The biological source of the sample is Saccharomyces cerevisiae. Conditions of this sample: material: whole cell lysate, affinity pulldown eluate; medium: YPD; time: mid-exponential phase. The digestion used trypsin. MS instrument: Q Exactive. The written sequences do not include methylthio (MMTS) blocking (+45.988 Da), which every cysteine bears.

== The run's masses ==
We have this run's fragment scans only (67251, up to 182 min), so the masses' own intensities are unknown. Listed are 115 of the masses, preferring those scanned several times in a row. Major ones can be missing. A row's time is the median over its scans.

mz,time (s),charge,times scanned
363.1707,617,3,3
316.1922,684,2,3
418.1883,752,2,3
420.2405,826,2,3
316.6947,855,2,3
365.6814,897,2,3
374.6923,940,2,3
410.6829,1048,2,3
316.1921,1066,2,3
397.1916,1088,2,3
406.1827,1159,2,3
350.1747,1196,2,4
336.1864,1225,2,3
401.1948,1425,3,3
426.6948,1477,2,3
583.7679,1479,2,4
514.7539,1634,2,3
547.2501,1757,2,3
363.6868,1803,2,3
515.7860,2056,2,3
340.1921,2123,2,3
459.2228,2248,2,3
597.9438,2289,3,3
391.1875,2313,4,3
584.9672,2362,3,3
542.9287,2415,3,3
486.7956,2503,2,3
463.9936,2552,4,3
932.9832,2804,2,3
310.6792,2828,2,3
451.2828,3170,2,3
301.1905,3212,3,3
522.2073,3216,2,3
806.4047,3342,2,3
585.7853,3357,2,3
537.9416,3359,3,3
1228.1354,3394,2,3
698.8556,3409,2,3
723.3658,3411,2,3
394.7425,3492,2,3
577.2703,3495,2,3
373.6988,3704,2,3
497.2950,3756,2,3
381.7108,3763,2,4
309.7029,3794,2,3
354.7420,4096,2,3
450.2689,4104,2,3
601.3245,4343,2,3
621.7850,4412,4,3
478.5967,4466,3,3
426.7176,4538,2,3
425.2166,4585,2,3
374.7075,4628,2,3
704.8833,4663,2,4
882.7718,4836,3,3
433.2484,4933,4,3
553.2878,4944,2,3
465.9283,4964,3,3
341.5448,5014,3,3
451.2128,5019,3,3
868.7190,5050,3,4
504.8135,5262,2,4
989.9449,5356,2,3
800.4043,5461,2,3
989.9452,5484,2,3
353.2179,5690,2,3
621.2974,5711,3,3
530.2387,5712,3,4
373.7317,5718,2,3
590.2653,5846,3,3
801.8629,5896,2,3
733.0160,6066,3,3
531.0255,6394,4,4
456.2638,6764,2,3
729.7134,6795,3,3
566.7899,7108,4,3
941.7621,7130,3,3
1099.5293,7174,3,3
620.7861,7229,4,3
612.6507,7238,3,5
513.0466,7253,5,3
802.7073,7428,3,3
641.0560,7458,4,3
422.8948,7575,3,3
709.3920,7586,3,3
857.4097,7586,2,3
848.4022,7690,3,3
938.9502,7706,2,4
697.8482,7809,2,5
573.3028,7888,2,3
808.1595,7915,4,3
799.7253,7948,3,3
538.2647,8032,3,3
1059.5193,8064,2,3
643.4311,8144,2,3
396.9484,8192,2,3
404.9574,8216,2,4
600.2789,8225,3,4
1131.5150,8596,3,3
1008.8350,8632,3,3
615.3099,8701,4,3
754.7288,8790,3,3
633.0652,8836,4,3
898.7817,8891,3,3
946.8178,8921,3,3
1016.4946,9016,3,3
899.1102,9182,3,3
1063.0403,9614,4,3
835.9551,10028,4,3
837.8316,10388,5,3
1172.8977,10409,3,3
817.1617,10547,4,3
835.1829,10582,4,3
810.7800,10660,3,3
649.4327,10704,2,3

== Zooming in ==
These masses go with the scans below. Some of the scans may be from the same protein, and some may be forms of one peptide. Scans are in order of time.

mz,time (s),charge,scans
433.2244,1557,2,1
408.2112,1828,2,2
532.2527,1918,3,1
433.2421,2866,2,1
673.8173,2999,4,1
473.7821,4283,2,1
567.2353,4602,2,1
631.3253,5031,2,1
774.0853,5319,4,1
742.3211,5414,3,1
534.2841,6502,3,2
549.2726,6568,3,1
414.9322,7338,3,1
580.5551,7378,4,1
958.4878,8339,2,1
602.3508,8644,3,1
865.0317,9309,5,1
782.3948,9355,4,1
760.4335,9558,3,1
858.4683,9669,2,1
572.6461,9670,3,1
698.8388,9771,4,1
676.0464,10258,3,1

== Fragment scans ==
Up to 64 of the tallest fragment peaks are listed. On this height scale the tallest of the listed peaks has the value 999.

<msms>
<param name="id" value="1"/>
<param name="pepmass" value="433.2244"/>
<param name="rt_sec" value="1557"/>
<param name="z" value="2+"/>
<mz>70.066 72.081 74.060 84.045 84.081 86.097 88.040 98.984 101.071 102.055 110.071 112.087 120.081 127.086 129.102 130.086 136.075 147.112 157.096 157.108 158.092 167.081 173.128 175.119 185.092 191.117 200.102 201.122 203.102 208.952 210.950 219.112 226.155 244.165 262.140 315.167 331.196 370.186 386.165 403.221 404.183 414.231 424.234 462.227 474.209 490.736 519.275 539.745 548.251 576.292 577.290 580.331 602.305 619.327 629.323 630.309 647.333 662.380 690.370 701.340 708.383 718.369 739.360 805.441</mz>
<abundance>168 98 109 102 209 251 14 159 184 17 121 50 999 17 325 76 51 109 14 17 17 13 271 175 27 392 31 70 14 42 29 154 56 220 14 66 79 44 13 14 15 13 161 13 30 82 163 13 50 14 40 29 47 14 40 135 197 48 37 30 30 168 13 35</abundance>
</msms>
Rank 1: FAQSTSPK
Est. probability: 99%
Ions assigned: 120.081 (immonium F), 191.117 (a2), 129.102 (y1-H2O), 244.165 (y2), 84.081 (immonium K-NH3), 647.333 (y6), 101.071 (immonium Q), 70.066 (immonium P), 718.369 (y7), 519.275 (y5), 219.112 (b2), 630.309 (y6-NH3), 147.112 (y1), 74.060 (immonium T), 84.045 (immonium Q-NH3), 331.196 (y3), 130.086 (y1-NH3), 315.167 (y6-H2O²⁺), 226.155 (y2-H2O), 629.323 (y6-H2O), 200.102 (int. AQ), 701.340 (y7-NH3), 185.092 (int. SP), 157.096 (int. SP-CO), 414.231 (y4-H2O), 167.081 (int. SP-H2O)

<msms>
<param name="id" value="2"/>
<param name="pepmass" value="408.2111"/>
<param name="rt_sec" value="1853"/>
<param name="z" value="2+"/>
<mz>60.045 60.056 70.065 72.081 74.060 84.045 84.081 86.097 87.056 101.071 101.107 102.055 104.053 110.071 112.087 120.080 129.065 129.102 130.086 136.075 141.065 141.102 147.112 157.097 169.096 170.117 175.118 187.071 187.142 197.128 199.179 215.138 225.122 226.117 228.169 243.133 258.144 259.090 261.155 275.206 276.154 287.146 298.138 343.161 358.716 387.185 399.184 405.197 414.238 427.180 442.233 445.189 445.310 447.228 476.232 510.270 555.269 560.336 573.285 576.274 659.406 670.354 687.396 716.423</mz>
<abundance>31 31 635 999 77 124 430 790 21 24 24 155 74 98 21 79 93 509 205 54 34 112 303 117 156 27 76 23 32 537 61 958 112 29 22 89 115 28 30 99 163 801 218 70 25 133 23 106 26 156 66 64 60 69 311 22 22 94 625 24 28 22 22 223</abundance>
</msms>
Rank 1: ELPAEEK
Est. probability: 99%
Ions assigned: 215.138 (a2), 287.146 (y5²⁺), 86.097 (immonium L/I), 70.065 (immonium P), 573.285 (y5), 129.102 (y1-H2O), 84.081 (immonium K-NH3), 476.232 (y4), 147.112 (y1), 298.138 (int. PAE), 130.086 (y1-NH3), 276.154 (y2), 169.096 (int. PA), 427.180 (int. PAEE), 102.055 (a1), 387.185 (y3-H2O), 84.045 (immonium E-H2O), 258.144 (y2-H2O), 225.122 (b2-H2O), 141.102 (int. PA-CO), 405.197 (y3), 243.133 (b2), 259.090 (int. EE), 101.107 (immonium K), 555.269 (y5-H2O)

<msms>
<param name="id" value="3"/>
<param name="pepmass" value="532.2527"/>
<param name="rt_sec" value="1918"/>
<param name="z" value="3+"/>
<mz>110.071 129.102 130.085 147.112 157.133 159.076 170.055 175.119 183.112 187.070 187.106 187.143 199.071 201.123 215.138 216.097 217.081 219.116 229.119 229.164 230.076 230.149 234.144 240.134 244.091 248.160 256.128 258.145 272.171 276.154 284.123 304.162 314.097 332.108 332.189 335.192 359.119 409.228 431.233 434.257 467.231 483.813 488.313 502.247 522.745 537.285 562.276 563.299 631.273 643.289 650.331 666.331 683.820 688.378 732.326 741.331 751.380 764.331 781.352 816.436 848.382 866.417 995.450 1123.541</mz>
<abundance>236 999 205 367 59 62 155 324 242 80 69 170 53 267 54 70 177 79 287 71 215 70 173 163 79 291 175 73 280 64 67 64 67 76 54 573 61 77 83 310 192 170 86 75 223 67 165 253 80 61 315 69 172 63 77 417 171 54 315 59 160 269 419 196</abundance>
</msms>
Rank 1: IDNEKEDTSEVSTK
Est. probability: 99%
Ions assigned: 129.102 (y1-H2O), 335.192 (y3), 995.450 (y9), 741.331 (y13²⁺), 147.112 (y1), 650.331 (y6), 434.257 (y4), 248.160 (y2), 229.119 (b2), 866.417 (y8), 201.123 (a2), 563.299 (y5), 230.076 (int. DN), 130.085 (y1-NH3), 1123.541 (y10), 217.081 (int. DT), 683.820 (y12²⁺), 751.380 (y7), 562.276 (y10²⁺), 240.134 (int. EK-H2O), 244.091 (int. NE), 732.326 (y13-H2O²⁺), 258.145 (int. EK), 216.097 (int. NE-CO), 230.149 (y2-H2O), 187.106 (int. VS), 359.119 (int. DNE), 199.071 (int. DT-H2O)

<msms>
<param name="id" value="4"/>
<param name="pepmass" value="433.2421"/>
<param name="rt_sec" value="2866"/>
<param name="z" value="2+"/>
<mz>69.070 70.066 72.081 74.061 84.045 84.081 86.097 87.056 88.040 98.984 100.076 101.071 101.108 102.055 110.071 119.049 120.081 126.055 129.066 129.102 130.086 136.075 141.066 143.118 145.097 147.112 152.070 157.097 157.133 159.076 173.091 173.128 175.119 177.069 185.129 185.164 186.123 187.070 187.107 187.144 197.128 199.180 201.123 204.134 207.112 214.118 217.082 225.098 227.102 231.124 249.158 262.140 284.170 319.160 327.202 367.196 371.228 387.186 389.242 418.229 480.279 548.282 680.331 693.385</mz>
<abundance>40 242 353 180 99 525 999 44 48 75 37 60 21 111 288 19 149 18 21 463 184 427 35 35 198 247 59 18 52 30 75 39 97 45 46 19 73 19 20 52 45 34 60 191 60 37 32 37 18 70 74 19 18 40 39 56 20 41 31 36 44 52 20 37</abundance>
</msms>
Rank 1: TANVLYGK
Est. probability: 99%
Ions assigned: 86.097 (immonium L/I), 84.081 (immonium K-NH3), 129.102 (y1-H2O), 136.075 (immonium Y), 72.081 (immonium V), 147.112 (y1), 145.097 (a2), 204.134 (y2), 130.086 (y1-NH3), 74.061 (a1), 173.091 (b2), 186.123 (y2-H2O), 367.196 (y3), 87.056 (immonium N), 480.279 (y4), 327.202 (int. NVL), 693.385 (y6), 214.118 (int. NV), 101.108 (immonium K), 187.107 (y2-NH3)

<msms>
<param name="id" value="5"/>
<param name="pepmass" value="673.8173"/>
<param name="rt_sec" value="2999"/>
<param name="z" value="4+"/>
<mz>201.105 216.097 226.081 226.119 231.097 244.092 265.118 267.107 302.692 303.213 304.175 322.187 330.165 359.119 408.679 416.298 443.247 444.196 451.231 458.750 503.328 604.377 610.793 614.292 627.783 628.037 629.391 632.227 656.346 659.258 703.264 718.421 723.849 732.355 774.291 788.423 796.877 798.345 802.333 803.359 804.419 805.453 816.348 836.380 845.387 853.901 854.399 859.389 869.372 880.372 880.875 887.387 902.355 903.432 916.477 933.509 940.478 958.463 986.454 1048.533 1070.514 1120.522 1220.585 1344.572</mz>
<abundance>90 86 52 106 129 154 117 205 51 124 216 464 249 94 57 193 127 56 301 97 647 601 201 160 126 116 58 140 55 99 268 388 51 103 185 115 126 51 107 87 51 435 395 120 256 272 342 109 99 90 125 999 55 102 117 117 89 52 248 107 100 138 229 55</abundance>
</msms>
Rank 1: ALHEYSDAVNEDKGDDQSNTSLKR
Est. probability: 99%
Ions assigned: 887.387 (b8), 503.328 (y4), 604.377 (y5), 322.187 (b3), 805.453 (y7), 816.348 (b7), 718.421 (y6), 854.399 (y15²⁺ iso1), 451.231 (b4), 853.901 (y15²⁺), 845.387 (y15-NH3²⁺), 986.454 (b9), 1220.585 (y11), 304.175 (b3-H2O), 267.107 (int. HE), 610.793 (y11²⁺), 416.298 (y3), 614.292 (b5), 244.092 (int. NE), 627.783 (y22⁴⁺), 796.877 (y14²⁺), 880.875 (b16²⁺ iso1), 303.213 (y2), 916.477 (y8-NH3), 933.509 (y8), 628.037 (y22⁴⁺ iso1), 788.423 (y7-NH3), 859.389 (a8), 1048.533 (y9), 226.119 (b4²⁺), 732.355 (y13²⁺), 903.432 (y16²⁺), 869.372 (b8-H2O), 359.119 (int. NED), 880.372 (b16²⁺), 216.097 (int. QS), 408.679 (b7²⁺), 444.196 (b8²⁺), 1344.572 (b12), 226.081 (int. NE-H2O), 958.463 (a9), 302.692 (y5²⁺), 723.849 (y13-NH3²⁺), 798.345 (b7-H2O)

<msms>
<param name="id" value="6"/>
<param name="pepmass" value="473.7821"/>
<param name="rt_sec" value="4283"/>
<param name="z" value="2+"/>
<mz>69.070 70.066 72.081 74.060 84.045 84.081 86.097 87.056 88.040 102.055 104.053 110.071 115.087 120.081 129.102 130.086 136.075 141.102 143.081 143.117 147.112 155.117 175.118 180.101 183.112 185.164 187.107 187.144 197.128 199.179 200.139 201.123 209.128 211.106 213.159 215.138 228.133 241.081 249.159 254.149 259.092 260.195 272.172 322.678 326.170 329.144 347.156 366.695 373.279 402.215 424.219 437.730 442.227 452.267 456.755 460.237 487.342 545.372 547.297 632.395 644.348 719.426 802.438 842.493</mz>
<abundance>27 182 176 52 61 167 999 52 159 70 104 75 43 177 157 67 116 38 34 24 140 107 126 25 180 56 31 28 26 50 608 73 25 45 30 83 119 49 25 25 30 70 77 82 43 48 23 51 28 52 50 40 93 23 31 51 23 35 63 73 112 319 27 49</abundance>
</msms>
Rank 1: NLSSATLIK
Est. probability: 99%
Ions assigned: 86.097 (immonium L/I), 200.139 (a2), 719.426 (y7), 183.112 (int. LS-H2O), 84.081 (immonium K-NH3), 129.102 (y1-H2O), 147.112 (y1), 228.133 (b2), 215.138 (int. TL), 632.395 (y6), 201.123 (int. LS), 260.195 (y2), 130.086 (y1-NH3), 74.060 (immonium T), 87.056 (a1), 211.106 (b2-NH3), 373.279 (y3), 187.144 (int. TL-CO), 197.128 (int. TL-H2O), 347.156 (int. SSAT)

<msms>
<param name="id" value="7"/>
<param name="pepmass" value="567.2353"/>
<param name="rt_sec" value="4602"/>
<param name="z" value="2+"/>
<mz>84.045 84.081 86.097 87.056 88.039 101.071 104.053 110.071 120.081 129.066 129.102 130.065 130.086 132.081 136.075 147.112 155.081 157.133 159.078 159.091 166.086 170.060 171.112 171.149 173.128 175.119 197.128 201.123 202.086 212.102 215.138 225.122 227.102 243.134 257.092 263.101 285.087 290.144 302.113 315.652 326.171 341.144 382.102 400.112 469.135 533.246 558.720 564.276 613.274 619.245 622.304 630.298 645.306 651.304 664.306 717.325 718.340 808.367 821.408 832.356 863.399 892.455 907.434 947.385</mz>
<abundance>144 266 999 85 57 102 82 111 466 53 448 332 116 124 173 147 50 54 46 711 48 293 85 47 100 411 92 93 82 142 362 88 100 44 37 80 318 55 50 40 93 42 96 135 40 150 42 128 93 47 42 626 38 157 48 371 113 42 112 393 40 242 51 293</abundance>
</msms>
Rank 1: WDDSPGWDR
Est. probability: 99%
Ions assigned: 159.091 (immonium W), 630.298 (y5), 175.119 (y1), 832.356 (y7), 717.325 (y6), 947.385 (y8), 533.246 (y4), 613.274 (y5-NH3), 88.039 (immonium D), 290.144 (y2), 302.113 (b2), 558.720 (precursor-NH3²⁺), 315.652 (y5²⁺)

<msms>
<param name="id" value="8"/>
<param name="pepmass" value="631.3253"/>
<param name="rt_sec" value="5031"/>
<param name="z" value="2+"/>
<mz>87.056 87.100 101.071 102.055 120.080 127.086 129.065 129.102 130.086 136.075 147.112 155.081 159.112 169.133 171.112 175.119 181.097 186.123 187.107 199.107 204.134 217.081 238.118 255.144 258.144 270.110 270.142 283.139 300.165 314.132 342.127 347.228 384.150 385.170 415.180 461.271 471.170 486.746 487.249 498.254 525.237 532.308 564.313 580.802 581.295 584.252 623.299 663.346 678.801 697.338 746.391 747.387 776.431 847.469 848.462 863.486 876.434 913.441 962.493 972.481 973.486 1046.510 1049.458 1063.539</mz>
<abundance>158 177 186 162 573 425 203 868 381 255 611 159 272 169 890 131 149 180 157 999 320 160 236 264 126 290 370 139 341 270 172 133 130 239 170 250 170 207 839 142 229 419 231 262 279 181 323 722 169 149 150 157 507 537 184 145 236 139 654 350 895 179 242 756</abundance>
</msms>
Rank 1: TPTDALMANSIK
Est. probability: 99%
Ions assigned: 199.107 (b2), 171.112 (a2), 129.102 (y1-H2O), 1063.539 (y10), 663.346 (y6), 962.493 (y9), 147.112 (y1), 847.469 (y8), 776.431 (y7), 532.308 (y5), 130.086 (y1-NH3), 581.295 (b6-H2O), 314.132 (int. PTD), 580.802 (y11²⁺), 461.271 (y4), 385.170 (int. PTDA), 1046.510 (y10-NH3), 415.180 (b4), 87.056 (immonium N), 181.097 (b2-H2O), 498.254 (int. PTDAL), 347.228 (y3)

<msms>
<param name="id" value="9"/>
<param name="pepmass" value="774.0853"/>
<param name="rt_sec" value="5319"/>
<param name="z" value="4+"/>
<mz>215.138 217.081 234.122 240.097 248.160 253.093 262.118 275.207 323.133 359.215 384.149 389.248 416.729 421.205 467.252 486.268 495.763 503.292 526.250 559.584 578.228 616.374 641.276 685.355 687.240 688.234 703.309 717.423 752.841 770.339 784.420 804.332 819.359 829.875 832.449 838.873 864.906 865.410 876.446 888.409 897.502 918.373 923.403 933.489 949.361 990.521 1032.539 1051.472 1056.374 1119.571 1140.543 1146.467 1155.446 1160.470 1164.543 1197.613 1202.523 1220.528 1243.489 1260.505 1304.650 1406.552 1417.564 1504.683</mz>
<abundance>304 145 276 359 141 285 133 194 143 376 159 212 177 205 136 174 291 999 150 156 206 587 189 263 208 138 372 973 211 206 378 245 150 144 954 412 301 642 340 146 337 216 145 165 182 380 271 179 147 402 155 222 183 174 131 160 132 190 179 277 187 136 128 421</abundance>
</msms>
Rank 1: S[Phospho]TSSNHFTNVYVHDGDFDGTDTINNKK
Est. probability: 45%
Not ruled out: STSS[Phospho]NHFTNVYVHDGDFDGTDTINNKK (prob. 20%); STS[Phospho]SNHFTNVYVHDGDFDGTDTINNKK (prob. 20%); ST[Phospho]SSNHFTNVYVHDGDFDGTDTINNKK (prob. 5%)
The fragments leave the site open.
Ions assigned under the best match: 503.292 (y4), 717.423 (y6), 832.449 (y7), 616.374 (y5), 838.873 (y15²⁺), 990.521 (y9), 359.215 (y6²⁺), 215.138 (int. TI), 495.763 (y9²⁺), 253.093 (int. HD), 389.248 (y3), 770.339 (y14²⁺), 578.228 (b10²⁺), 275.207 (y2), 1220.528 (b11-H3PO4), 1155.446 (b10), 416.729 (y7²⁺), 486.268 (y4-NH3), 933.489 (y8), 559.584 (y15³⁺), 1056.374 (b9), 888.409 (y16²⁺), 217.081 (int. TD), 829.875 (y15-H2O²⁺), 467.252 (y8²⁺), 1417.564 (b12)

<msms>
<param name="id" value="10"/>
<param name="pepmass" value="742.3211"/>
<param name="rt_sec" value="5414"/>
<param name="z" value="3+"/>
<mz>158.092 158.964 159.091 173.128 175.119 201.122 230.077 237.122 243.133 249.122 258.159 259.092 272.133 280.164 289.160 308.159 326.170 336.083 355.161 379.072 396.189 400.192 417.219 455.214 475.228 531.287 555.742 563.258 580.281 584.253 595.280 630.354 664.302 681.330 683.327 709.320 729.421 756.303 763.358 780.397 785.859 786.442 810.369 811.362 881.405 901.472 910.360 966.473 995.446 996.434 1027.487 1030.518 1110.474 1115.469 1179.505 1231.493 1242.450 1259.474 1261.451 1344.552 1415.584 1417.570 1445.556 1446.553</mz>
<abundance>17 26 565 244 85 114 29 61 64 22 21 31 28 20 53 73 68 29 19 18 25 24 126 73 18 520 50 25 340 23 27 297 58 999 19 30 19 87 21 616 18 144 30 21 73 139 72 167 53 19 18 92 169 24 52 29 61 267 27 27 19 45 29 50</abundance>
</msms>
Rank 1: TVQEHNTANDCWVTYQNR
Est. probability: 99%
Ions assigned: 681.330 (y5), 780.397 (y6), 159.091 (immonium W), 580.281 (y4), 1259.474 (b11), 173.128 (a2), 1110.474 (b10), 966.473 (y7), 417.219 (y3), 201.122 (b2), 175.119 (y1), 881.405 (b8), 1242.450 (b11-NH3), 664.302 (y5-NH3), 995.446 (b9), 289.160 (y2), 1446.553 (b12 iso1), 555.742 (b10²⁺), 709.320 (b6), 810.369 (b7), 230.077 (int. ND), 336.083 (int. CW), 1445.556 (b12), 272.133 (y2-NH3), 1344.552 (y10), 595.280 (b5), 563.258 (y4-NH3), 400.192 (y3-NH3), 1115.469 (y8), 355.161 (b6²⁺), 1415.584 (y11), 475.228 (y7-NH3²⁺), 379.072 (int. NDC), 158.092 (y1-NH3)

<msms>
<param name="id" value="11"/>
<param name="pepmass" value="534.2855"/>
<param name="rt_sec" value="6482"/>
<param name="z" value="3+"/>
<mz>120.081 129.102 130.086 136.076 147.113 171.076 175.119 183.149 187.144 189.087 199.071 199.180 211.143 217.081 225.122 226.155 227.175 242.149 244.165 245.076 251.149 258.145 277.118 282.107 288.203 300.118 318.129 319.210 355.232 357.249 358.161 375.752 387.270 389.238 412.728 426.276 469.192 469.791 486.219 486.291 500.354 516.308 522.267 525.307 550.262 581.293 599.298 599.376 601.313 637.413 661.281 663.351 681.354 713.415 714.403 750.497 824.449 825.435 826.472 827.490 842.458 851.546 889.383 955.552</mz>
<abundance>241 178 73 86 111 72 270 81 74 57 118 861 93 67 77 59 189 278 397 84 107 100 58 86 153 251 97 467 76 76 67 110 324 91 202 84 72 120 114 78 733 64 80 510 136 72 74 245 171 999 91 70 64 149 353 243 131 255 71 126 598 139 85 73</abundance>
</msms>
Rank 1: DKSGEGSIDLPIIEK
Est. probability: 90%
Ions assigned: 599.376 (y5), 129.102 (y1-H2O), 550.262 (b11²⁺), 827.490 (y7), 147.113 (y1), 258.145 (y2-H2O), 389.238 (y3), 661.281 (b7), 889.383 (b9), 130.086 (y1-NH3), 663.351 (b13²⁺)

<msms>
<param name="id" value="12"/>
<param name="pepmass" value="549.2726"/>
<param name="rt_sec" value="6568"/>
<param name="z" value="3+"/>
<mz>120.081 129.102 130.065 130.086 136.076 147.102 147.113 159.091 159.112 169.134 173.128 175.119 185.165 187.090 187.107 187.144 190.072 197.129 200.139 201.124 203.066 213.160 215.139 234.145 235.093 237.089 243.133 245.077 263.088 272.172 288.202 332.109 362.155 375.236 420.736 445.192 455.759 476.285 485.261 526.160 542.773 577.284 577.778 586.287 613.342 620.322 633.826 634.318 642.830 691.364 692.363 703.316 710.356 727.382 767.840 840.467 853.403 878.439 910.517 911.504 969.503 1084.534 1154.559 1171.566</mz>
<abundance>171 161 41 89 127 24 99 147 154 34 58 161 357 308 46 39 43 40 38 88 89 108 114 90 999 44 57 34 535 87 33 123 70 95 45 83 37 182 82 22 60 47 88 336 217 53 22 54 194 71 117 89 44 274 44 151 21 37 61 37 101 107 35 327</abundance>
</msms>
Rank 1: CLVISDELNHTSIR
Est. probability: 99%
Ions assigned: 235.093 (a2), 263.088 (b2), 185.165 (int. LV-CO), 586.287 (y10²⁺), 1171.566 (y10), 727.382 (y6), 613.342 (y5), 642.830 (y11²⁺), 476.285 (y4), 175.119 (y1), 840.467 (y7), 332.109 (int. SDE), 692.363 (y12²⁺), 215.139 (int. EL-CO), 213.160 (int. LV), 1084.534 (y9), 969.503 (y8), 375.236 (y3), 203.066 (int. SD), 201.124 (int. IS), 577.778 (y10-NH3²⁺), 445.192 (int. ISDE), 485.261 (y8²⁺), 362.155 (b3), 542.773 (y9²⁺), 173.128 (int. IS-CO), 243.133 (int. EL), 634.318 (y11-NH3²⁺), 577.284 (y10-H2O²⁺), 420.736 (y7²⁺), 710.356 (y6-NH3), 245.077 (b2-H2O), 288.202 (y2), 633.826 (y11-H2O²⁺)

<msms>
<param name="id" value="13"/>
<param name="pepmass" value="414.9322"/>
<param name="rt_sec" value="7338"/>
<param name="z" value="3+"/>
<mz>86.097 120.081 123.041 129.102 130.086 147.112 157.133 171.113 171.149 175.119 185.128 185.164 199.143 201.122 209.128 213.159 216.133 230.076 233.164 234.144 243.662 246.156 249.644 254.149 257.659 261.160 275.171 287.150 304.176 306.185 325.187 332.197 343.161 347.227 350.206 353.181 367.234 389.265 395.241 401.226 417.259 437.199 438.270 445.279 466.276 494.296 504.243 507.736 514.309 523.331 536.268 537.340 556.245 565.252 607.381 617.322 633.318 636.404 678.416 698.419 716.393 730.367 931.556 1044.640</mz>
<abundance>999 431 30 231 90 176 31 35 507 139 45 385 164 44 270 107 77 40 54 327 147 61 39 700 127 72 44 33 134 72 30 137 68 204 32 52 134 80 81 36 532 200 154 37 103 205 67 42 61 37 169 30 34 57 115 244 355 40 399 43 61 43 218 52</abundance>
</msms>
Rank 1: unknown

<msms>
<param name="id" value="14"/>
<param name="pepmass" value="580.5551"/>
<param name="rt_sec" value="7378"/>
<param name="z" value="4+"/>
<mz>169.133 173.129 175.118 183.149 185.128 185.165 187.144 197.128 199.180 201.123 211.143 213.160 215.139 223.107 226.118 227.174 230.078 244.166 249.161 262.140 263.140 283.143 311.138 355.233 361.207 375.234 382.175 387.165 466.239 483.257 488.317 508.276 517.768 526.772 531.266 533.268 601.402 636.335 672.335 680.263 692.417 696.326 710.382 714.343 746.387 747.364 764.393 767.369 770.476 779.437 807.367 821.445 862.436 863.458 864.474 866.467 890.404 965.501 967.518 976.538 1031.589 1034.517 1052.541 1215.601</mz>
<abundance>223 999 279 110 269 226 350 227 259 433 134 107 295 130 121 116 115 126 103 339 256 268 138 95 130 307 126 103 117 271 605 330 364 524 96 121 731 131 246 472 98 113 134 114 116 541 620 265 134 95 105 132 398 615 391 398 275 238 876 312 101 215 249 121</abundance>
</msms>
Rank 1: KAEHIISGESYQLVQQFVDK
Est. probability: 99%
Ions assigned: 764.393 (y6), 863.458 (y7), 747.364 (y6-NH3), 526.772 (b10²⁺), 862.436 (y15-NH3²⁺), 517.768 (b10-H2O²⁺), 262.140 (y2), 508.276 (y4), 976.538 (y8), 483.257 (b9²⁺), 1052.541 (b10), 672.335 (b12²⁺), 965.501 (b9), 1034.517 (b10-H2O), 636.335 (y5), 361.207 (y3), 1215.601 (b11), 466.239 (b4), 746.387 (y6-H2O), 692.417 (b6), 779.437 (b7)

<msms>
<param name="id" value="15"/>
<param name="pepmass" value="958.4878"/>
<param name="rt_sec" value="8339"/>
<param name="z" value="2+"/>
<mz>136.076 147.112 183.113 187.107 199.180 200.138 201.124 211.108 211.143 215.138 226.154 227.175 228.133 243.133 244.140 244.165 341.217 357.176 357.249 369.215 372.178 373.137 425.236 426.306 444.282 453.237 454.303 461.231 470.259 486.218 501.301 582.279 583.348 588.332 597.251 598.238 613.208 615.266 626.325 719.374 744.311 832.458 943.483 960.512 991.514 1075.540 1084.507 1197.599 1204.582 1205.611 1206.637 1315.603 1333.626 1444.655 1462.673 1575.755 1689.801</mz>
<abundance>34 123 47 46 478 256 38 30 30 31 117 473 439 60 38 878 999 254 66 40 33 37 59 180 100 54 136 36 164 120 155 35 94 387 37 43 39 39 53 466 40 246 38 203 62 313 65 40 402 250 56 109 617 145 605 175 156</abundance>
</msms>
Rank 1: LLNLEEEDQIMSGSLPK
Est. probability: 50%
Not ruled out: LLNLEEEDQIMSGSIPK (prob. 50%)
The sequence fits with Ile and with Leu.
Ions assigned under the best match: 341.217 (b3), 244.165 (y2), 1333.626 (y12), 1462.673 (y13), 199.180 (a2), 227.175 (b2), 719.374 (y7), 228.133 (int. LN), 1204.582 (y11), 588.332 (y6), 1075.540 (y10), 200.138 (int. LN-CO), 357.176 (int. NLE), 832.458 (y8), 960.512 (y9), 426.306 (a4), 1575.755 (y14), 470.259 (int. LNLE), 1689.801 (y15), 501.301 (y5), 1444.655 (y13-H2O), 454.303 (b4), 147.112 (y1), 486.218 (int. NLEE), 226.154 (y2-H2O), 1315.603 (y12-H2O), 444.282 (y4), 583.348 (b5), 357.249 (y3), 1084.507 (b9), 243.133 (int. LE), 183.113 (int. SL-H2O), 1197.599 (b10), 201.124 (int. SL), 943.483 (y9-NH3), 373.137 (int. EDQ), 372.178 (int. LEE), 215.138 (int. LE-CO), 211.143 (int. LP)

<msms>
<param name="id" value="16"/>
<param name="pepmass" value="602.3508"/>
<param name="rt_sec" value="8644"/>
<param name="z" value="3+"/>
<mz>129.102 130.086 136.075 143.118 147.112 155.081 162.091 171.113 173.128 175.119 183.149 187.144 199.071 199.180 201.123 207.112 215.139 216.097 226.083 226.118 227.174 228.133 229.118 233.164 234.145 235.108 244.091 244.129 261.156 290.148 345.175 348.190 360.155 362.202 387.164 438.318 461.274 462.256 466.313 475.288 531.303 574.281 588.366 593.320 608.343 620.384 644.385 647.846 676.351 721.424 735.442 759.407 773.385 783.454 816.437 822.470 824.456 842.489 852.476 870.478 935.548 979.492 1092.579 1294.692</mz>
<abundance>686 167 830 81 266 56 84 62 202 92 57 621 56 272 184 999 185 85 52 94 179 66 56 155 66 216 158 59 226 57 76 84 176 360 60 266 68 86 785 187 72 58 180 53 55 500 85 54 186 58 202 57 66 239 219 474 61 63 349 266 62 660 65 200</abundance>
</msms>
Rank 1: RVPIPGYSISFLITNK
Est. probability: 99%
Ions assigned: 207.112 (int. SF-CO), 136.075 (immonium Y), 466.313 (b4), 129.102 (y1-H2O), 187.144 (int. IT-CO), 620.384 (b6), 822.470 (y7), 362.202 (y3), 852.476 (b8-H2O), 199.180 (int. LI-CO), 438.318 (a4), 147.112 (y1), 870.478 (b8), 783.454 (b7), 261.156 (y2), 235.108 (int. SF), 735.442 (y6), 173.128 (int. SI-CO), 475.288 (y4), 215.139 (int. IT), 201.123 (int. SI), 588.366 (y5), 227.174 (int. LI), 130.086 (y1-NH3), 216.097 (int. TN), 348.190 (int. ISF), 345.175 (y3-NH3), 461.274 (int. ISFL), 842.489 (a8), 935.548 (y8), 244.129 (y2-NH3), 155.081 (int. PG), 593.320 (y10²⁺)

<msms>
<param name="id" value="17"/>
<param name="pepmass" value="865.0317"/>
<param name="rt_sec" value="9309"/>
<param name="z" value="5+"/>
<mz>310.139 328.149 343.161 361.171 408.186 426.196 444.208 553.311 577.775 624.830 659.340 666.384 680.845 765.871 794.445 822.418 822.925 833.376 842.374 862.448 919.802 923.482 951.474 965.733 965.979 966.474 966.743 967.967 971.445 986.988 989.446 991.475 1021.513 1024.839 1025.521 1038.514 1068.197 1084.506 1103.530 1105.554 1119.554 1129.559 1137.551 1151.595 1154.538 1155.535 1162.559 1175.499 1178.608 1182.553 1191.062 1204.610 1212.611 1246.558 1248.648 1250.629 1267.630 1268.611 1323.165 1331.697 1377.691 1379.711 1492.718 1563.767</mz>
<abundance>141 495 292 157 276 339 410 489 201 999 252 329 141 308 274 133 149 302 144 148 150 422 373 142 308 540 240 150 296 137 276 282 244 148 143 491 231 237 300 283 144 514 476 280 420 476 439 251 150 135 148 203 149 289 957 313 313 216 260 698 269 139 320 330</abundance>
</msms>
Rank 1: TTSATPETFALESDLLLEKPHFESIADEPLDEQIYSKR
Est. probability: 90%
Ions assigned: 624.830 (y10²⁺), 1248.648 (y10), 328.149 (int. TPE), 1038.514 (y8), 553.311 (y4), 1137.551 (y19²⁺), 923.482 (y7), 444.208 (b5-H2O), 1563.767 (y13), 666.384 (y5), 1492.718 (y12), 343.161 (b4-H2O), 1105.554 (y28³⁺), 1151.595 (y9), 989.446 (b10-H2O), 794.445 (y6), 1377.691 (y11), 1323.165 (b24²⁺), 659.340 (int. PETFAL), 361.171 (b4), 919.802 (y23³⁺), 1024.839 (y26³⁺), 680.845 (y11-NH3²⁺), 310.139 (int. TPE-H2O)

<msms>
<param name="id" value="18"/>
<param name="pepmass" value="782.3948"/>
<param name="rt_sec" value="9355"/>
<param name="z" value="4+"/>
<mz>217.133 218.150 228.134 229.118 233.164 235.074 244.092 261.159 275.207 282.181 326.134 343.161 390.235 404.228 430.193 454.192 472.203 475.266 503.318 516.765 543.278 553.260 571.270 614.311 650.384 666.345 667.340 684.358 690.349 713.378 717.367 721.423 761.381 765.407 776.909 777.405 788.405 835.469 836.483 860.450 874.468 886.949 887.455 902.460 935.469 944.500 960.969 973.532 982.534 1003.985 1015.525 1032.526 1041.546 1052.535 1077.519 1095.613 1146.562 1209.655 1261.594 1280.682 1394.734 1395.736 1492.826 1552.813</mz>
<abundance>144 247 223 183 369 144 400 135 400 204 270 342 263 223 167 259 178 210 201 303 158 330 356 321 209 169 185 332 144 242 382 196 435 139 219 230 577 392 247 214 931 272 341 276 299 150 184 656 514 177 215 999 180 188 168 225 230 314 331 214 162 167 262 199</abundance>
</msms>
Rank 1: FIGKEDALVFSM[Oxidation]GYGTNANLFNAFLDKK
Est. probability: 99%
Ions assigned: 874.468 (b8), 973.532 (b9), 982.534 (y8), 761.381 (b7), 275.207 (y2), 835.469 (y7), 233.164 (a2), 887.455 (y16²⁺ iso1), 1209.655 (y10), 886.949 (y16²⁺), 390.235 (y3), 777.405 (y14²⁺ iso1), 1146.562 (b21²⁺), 1095.613 (y9), 776.909 (y14²⁺), 1280.682 (y11), 650.384 (y5), 503.318 (y4), 1552.813 (y14), 721.423 (y6), 1003.985 (y18²⁺), 1077.519 (y19²⁺), 430.193 (int. GKED), 1395.736 (y12 iso1), 1394.734 (y12), 690.349 (b6), 261.159 (b2)

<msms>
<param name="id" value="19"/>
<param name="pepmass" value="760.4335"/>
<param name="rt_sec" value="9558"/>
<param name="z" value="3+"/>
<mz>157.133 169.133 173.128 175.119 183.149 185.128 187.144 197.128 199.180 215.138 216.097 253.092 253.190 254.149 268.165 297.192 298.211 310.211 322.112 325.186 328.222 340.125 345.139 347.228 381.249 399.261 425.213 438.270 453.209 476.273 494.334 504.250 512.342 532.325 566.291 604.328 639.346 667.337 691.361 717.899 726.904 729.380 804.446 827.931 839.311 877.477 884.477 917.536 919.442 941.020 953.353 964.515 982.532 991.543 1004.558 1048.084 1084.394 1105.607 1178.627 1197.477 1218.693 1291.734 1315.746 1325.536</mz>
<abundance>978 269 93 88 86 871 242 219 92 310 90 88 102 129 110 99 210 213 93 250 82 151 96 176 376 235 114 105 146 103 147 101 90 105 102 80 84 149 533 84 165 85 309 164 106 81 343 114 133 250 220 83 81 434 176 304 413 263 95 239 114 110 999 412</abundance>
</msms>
Rank 1: ALLTLLSDHPLTSLISQESIK
Est. probability: 99%
Ions assigned: 1315.746 (y12), 157.133 (a2), 185.128 (b2), 691.361 (y6), 991.543 (y18²⁺), 381.249 (b4-H2O), 884.477 (y16²⁺), 215.138 (int. LT), 804.446 (y7), 1048.084 (y19²⁺), 1105.607 (y10), 941.020 (y17²⁺), 187.144 (int. LT-CO), 399.261 (b4), 197.128 (int. LT-H2O), 310.211 (int. LLT-H2O), 298.211 (b3), 347.228 (y3), 1004.558 (y9), 726.904 (y13²⁺), 827.931 (y15²⁺), 340.125 (int. SDH), 494.334 (b5-H2O), 453.209 (int. LSDH), 917.536 (y8), 1218.693 (y11), 476.273 (y4), 345.139 (int. SQE), 322.112 (int. SDH-H2O), 512.342 (b5), 216.097 (int. SQ), 253.092 (int. DH), 717.899 (y13-H2O²⁺), 328.222 (int. LLT), 982.532 (y18-H2O²⁺), 604.328 (y5)

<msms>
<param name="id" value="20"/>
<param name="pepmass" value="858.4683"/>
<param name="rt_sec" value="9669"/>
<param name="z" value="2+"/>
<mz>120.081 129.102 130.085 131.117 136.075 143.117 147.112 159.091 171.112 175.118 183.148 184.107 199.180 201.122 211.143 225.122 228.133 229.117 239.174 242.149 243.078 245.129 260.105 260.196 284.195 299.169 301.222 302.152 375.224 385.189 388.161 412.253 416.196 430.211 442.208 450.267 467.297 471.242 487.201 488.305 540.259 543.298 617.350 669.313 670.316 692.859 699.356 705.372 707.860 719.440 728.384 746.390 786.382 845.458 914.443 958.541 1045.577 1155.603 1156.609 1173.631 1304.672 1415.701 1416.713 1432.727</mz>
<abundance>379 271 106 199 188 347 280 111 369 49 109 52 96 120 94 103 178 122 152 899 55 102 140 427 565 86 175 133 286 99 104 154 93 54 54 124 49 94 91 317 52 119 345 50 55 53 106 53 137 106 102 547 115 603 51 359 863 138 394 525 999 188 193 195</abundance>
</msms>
Rank 1: GLLQMQSLVEELDLK
Est. probability: 99%
Ions assigned: 1304.672 (y11), 242.149 (int. LQ), 1045.577 (y9), 845.458 (y7), 284.195 (b3), 746.390 (y6), 1173.631 (y10), 260.196 (y2), 1156.609 (y10-NH3), 171.112 (b2), 958.541 (y8), 143.117 (a2), 617.350 (y5), 488.305 (y4), 375.224 (y3), 147.112 (y1), 129.102 (y1-H2O), 1432.727 (y12), 1416.713 (y12-NH3 iso1), 1415.701 (y12-NH3), 412.253 (b4), 260.105 (int. QM), 707.860 (y12-H2O²⁺), 229.117 (int. VE), 201.122 (int. SL), 543.298 (b5), 130.085 (y1-NH3), 388.161 (int. QMQ), 728.384 (y6-H2O), 471.242 (int. LVEE), 487.201 (int. EELD)

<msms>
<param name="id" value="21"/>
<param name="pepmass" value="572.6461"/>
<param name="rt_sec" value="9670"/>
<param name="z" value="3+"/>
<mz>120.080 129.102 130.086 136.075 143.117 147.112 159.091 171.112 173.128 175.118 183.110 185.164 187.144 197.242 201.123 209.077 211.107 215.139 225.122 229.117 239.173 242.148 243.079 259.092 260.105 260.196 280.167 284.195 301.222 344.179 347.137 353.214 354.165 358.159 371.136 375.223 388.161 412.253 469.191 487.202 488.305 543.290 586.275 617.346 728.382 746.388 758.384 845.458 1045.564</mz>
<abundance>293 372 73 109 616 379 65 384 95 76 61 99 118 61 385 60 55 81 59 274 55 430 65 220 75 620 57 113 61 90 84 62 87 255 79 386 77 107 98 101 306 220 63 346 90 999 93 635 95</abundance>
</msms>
Same neutral mass as scan 20, in a different charge state and at about the same time. The peaks in common include that scan's y1, y2, y3, y4, y5, y6, y7 and y9.
Rank 1: GLLQMQSLVEELDLK
Est. probability: 99%
Ions assigned: 746.388 (y6), 845.458 (y7), 260.196 (y2), 143.117 (a2), 242.148 (int. LQ), 375.223 (y3), 201.123 (int. SL), 171.112 (b2), 147.112 (y1), 129.102 (y1-H2O), 617.346 (y5), 488.305 (y4), 229.117 (int. VE), 358.159 (int. VEE), 543.290 (b5), 259.092 (int. EE), 284.195 (b3), 412.253 (b4), 487.202 (int. EELD), 173.128 (int. SL-CO), 1045.564 (y9), 758.384 (b7), 728.382 (y6-H2O), 347.137 (int. MQS), 388.161 (int. QMQ), 260.105 (int. QM), 130.086 (y1-NH3), 183.110 (int. SL-H2O), 211.107 (int. VE-H2O)

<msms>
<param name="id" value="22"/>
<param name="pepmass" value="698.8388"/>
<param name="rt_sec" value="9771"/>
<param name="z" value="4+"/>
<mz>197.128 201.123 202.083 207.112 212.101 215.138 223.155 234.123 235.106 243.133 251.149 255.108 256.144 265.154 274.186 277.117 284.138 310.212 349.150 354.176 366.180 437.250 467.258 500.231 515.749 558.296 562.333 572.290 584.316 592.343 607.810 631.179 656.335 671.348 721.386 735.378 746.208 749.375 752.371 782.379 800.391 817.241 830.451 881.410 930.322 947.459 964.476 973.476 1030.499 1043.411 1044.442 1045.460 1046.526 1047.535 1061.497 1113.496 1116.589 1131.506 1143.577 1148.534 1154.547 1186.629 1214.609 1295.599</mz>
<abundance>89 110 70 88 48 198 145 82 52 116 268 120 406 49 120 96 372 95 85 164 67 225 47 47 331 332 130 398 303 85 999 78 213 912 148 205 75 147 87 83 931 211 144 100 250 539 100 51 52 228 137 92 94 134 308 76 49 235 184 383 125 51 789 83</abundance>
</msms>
Rank 1: HLDLLEHDGLAPWFSNFESFYVR
Est. probability: 99%
Ions assigned: 607.810 (b11²⁺), 800.391 (y6), 671.348 (y5), 1214.609 (b11), 947.459 (y7), 256.144 (int. PW-CO), 572.290 (b10²⁺), 1148.534 (y9), 284.138 (int. PW), 515.749 (b9²⁺), 1061.497 (y8), 584.316 (y4), 251.149 (b2), 1131.506 (y9-NH3), 437.250 (y3), 656.335 (b12²⁺), 215.138 (int. LE-CO), 1143.577 (b10), 721.386 (b6), 749.375 (b13²⁺), 223.155 (a2), 274.186 (y2), 243.133 (int. LE), 277.117 (int. FE), 207.112 (int. FS-CO), 592.343 (b5), 349.150 (int. FSN), 782.379 (y6-H2O), 1295.599 (y10), 202.083 (int. SN), 366.180 (b3), 1030.499 (b9), 235.106 (int. FS), 973.476 (b8)

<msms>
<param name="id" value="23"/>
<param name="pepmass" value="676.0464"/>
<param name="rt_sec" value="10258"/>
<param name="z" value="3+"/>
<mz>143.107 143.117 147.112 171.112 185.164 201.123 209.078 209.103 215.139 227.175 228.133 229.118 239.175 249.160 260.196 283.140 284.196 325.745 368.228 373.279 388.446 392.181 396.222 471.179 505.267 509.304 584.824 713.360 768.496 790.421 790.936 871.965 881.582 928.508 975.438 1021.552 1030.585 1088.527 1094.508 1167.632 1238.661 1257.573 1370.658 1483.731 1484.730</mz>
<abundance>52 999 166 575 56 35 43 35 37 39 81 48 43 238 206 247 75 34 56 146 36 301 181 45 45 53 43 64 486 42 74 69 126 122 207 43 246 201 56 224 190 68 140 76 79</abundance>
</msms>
Rank 1: AVLYDLLAHCIPANIILK
Est. probability: 99%
Ions assigned: 143.117 (a2), 171.112 (b2), 768.496 (y7), 392.181 (int. LYD), 283.140 (int. PAN), 1167.632 (y10), 260.196 (y2), 1238.661 (y11), 396.222 (int. IPAN), 147.112 (y1), 373.279 (y3), 881.582 (y8), 928.508 (y16²⁺), 228.133 (int. NI), 284.196 (b3), 871.965 (y15²⁺), 509.304 (int. PANII), 229.118 (int. DL), 505.267 (int. LYDL), 471.179 (int. LAHC), 227.175 (int. LL), 201.123 (int. DL-CO), 209.103 (int. AH)

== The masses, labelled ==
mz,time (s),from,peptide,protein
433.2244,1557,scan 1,FAQSTSPK,SND1
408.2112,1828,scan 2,ELPAEEK,SCS7
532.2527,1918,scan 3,IDNEKEDTSEVSTK,DBP5
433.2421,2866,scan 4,TANVLYGK,DBP5
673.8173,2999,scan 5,ALHEYSDAVNEDKGDDQSNTSLKR,SND1
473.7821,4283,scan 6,NLSSATLIK,SND1
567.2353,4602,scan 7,WDDSPGWDR,EMW1
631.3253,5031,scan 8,TPTDALMANSIK,SND1
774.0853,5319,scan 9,S[Phospho]TSSNHFTNVYVHDGDFDGTDTINNKK (site uncertain),SND1
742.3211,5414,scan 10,TVQEHNTANDCWVTYQNR,SCS7
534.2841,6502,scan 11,DKSGEGSIDLPIIEK,EMW1
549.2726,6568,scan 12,CLVISDELNHTSIR,LCB2
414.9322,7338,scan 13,unknown,-
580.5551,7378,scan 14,KAEHIISGESYQLVQQFVDK,EMW1
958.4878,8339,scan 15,LLNLEEEDQIMSGSLPK (I or L uncertain),SND1
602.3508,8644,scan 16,RVPIPGYSISFLITNK,ARC19
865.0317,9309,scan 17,TTSATPETFALESDLLLEKPHFESIADEPLDEQIYSKR,EMW1
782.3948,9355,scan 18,FIGKEDALVFSM[Oxidation]GYGTNANLFNAFLDKK,LCB2
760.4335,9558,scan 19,ALLTLLSDHPLTSLISQESIK,SND1
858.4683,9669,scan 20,GLLQMQSLVEELDLK,EMW1
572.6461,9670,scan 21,GLLQMQSLVEELDLK,EMW1
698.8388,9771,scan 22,HLDLLEHDGLAPWFSNFESFYVR,LCB2
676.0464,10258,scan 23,AVLYDLLAHCIPANIILK,RFC5

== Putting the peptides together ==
- Scans 1, 5, 6, 8, 9, 15 and 19: 7 peptides of SRP-independent targeting protein 1 (SND1, Q04007). These scans cover residues 18-25, 263-307, 573-608, 740-751 and 760-776 of its 877 residues.
- Scans 2 and 10: 2 peptides of Ceramide very long chain fatty acid hydroxylase SCS7 (SCS7, Q03529). These scans cover residues 16-33 and 125-131 of its 384 residues.
- Scans 3 and 4: 2 peptides of ATP-dependent RNA helicase DBP5 (DBP5, P20449). These scans cover residues 17-30 and 342-349 of its 482 residues.
- Scans 7, 11, 14, 17, 20 and 21: 5 peptides of Essential for maintenance of the cell wall protein 1 (EMW1, P42842). These scans cover residues 30-49, 320-357, 466-480, 738-752 and 888-896 of its 904 residues.
- Scans 12, 18 and 22: 3 peptides of Serine palmitoyltransferase 2 (LCB2, P40970). These scans cover residues 90-112 and 213-254 of its 561 residues.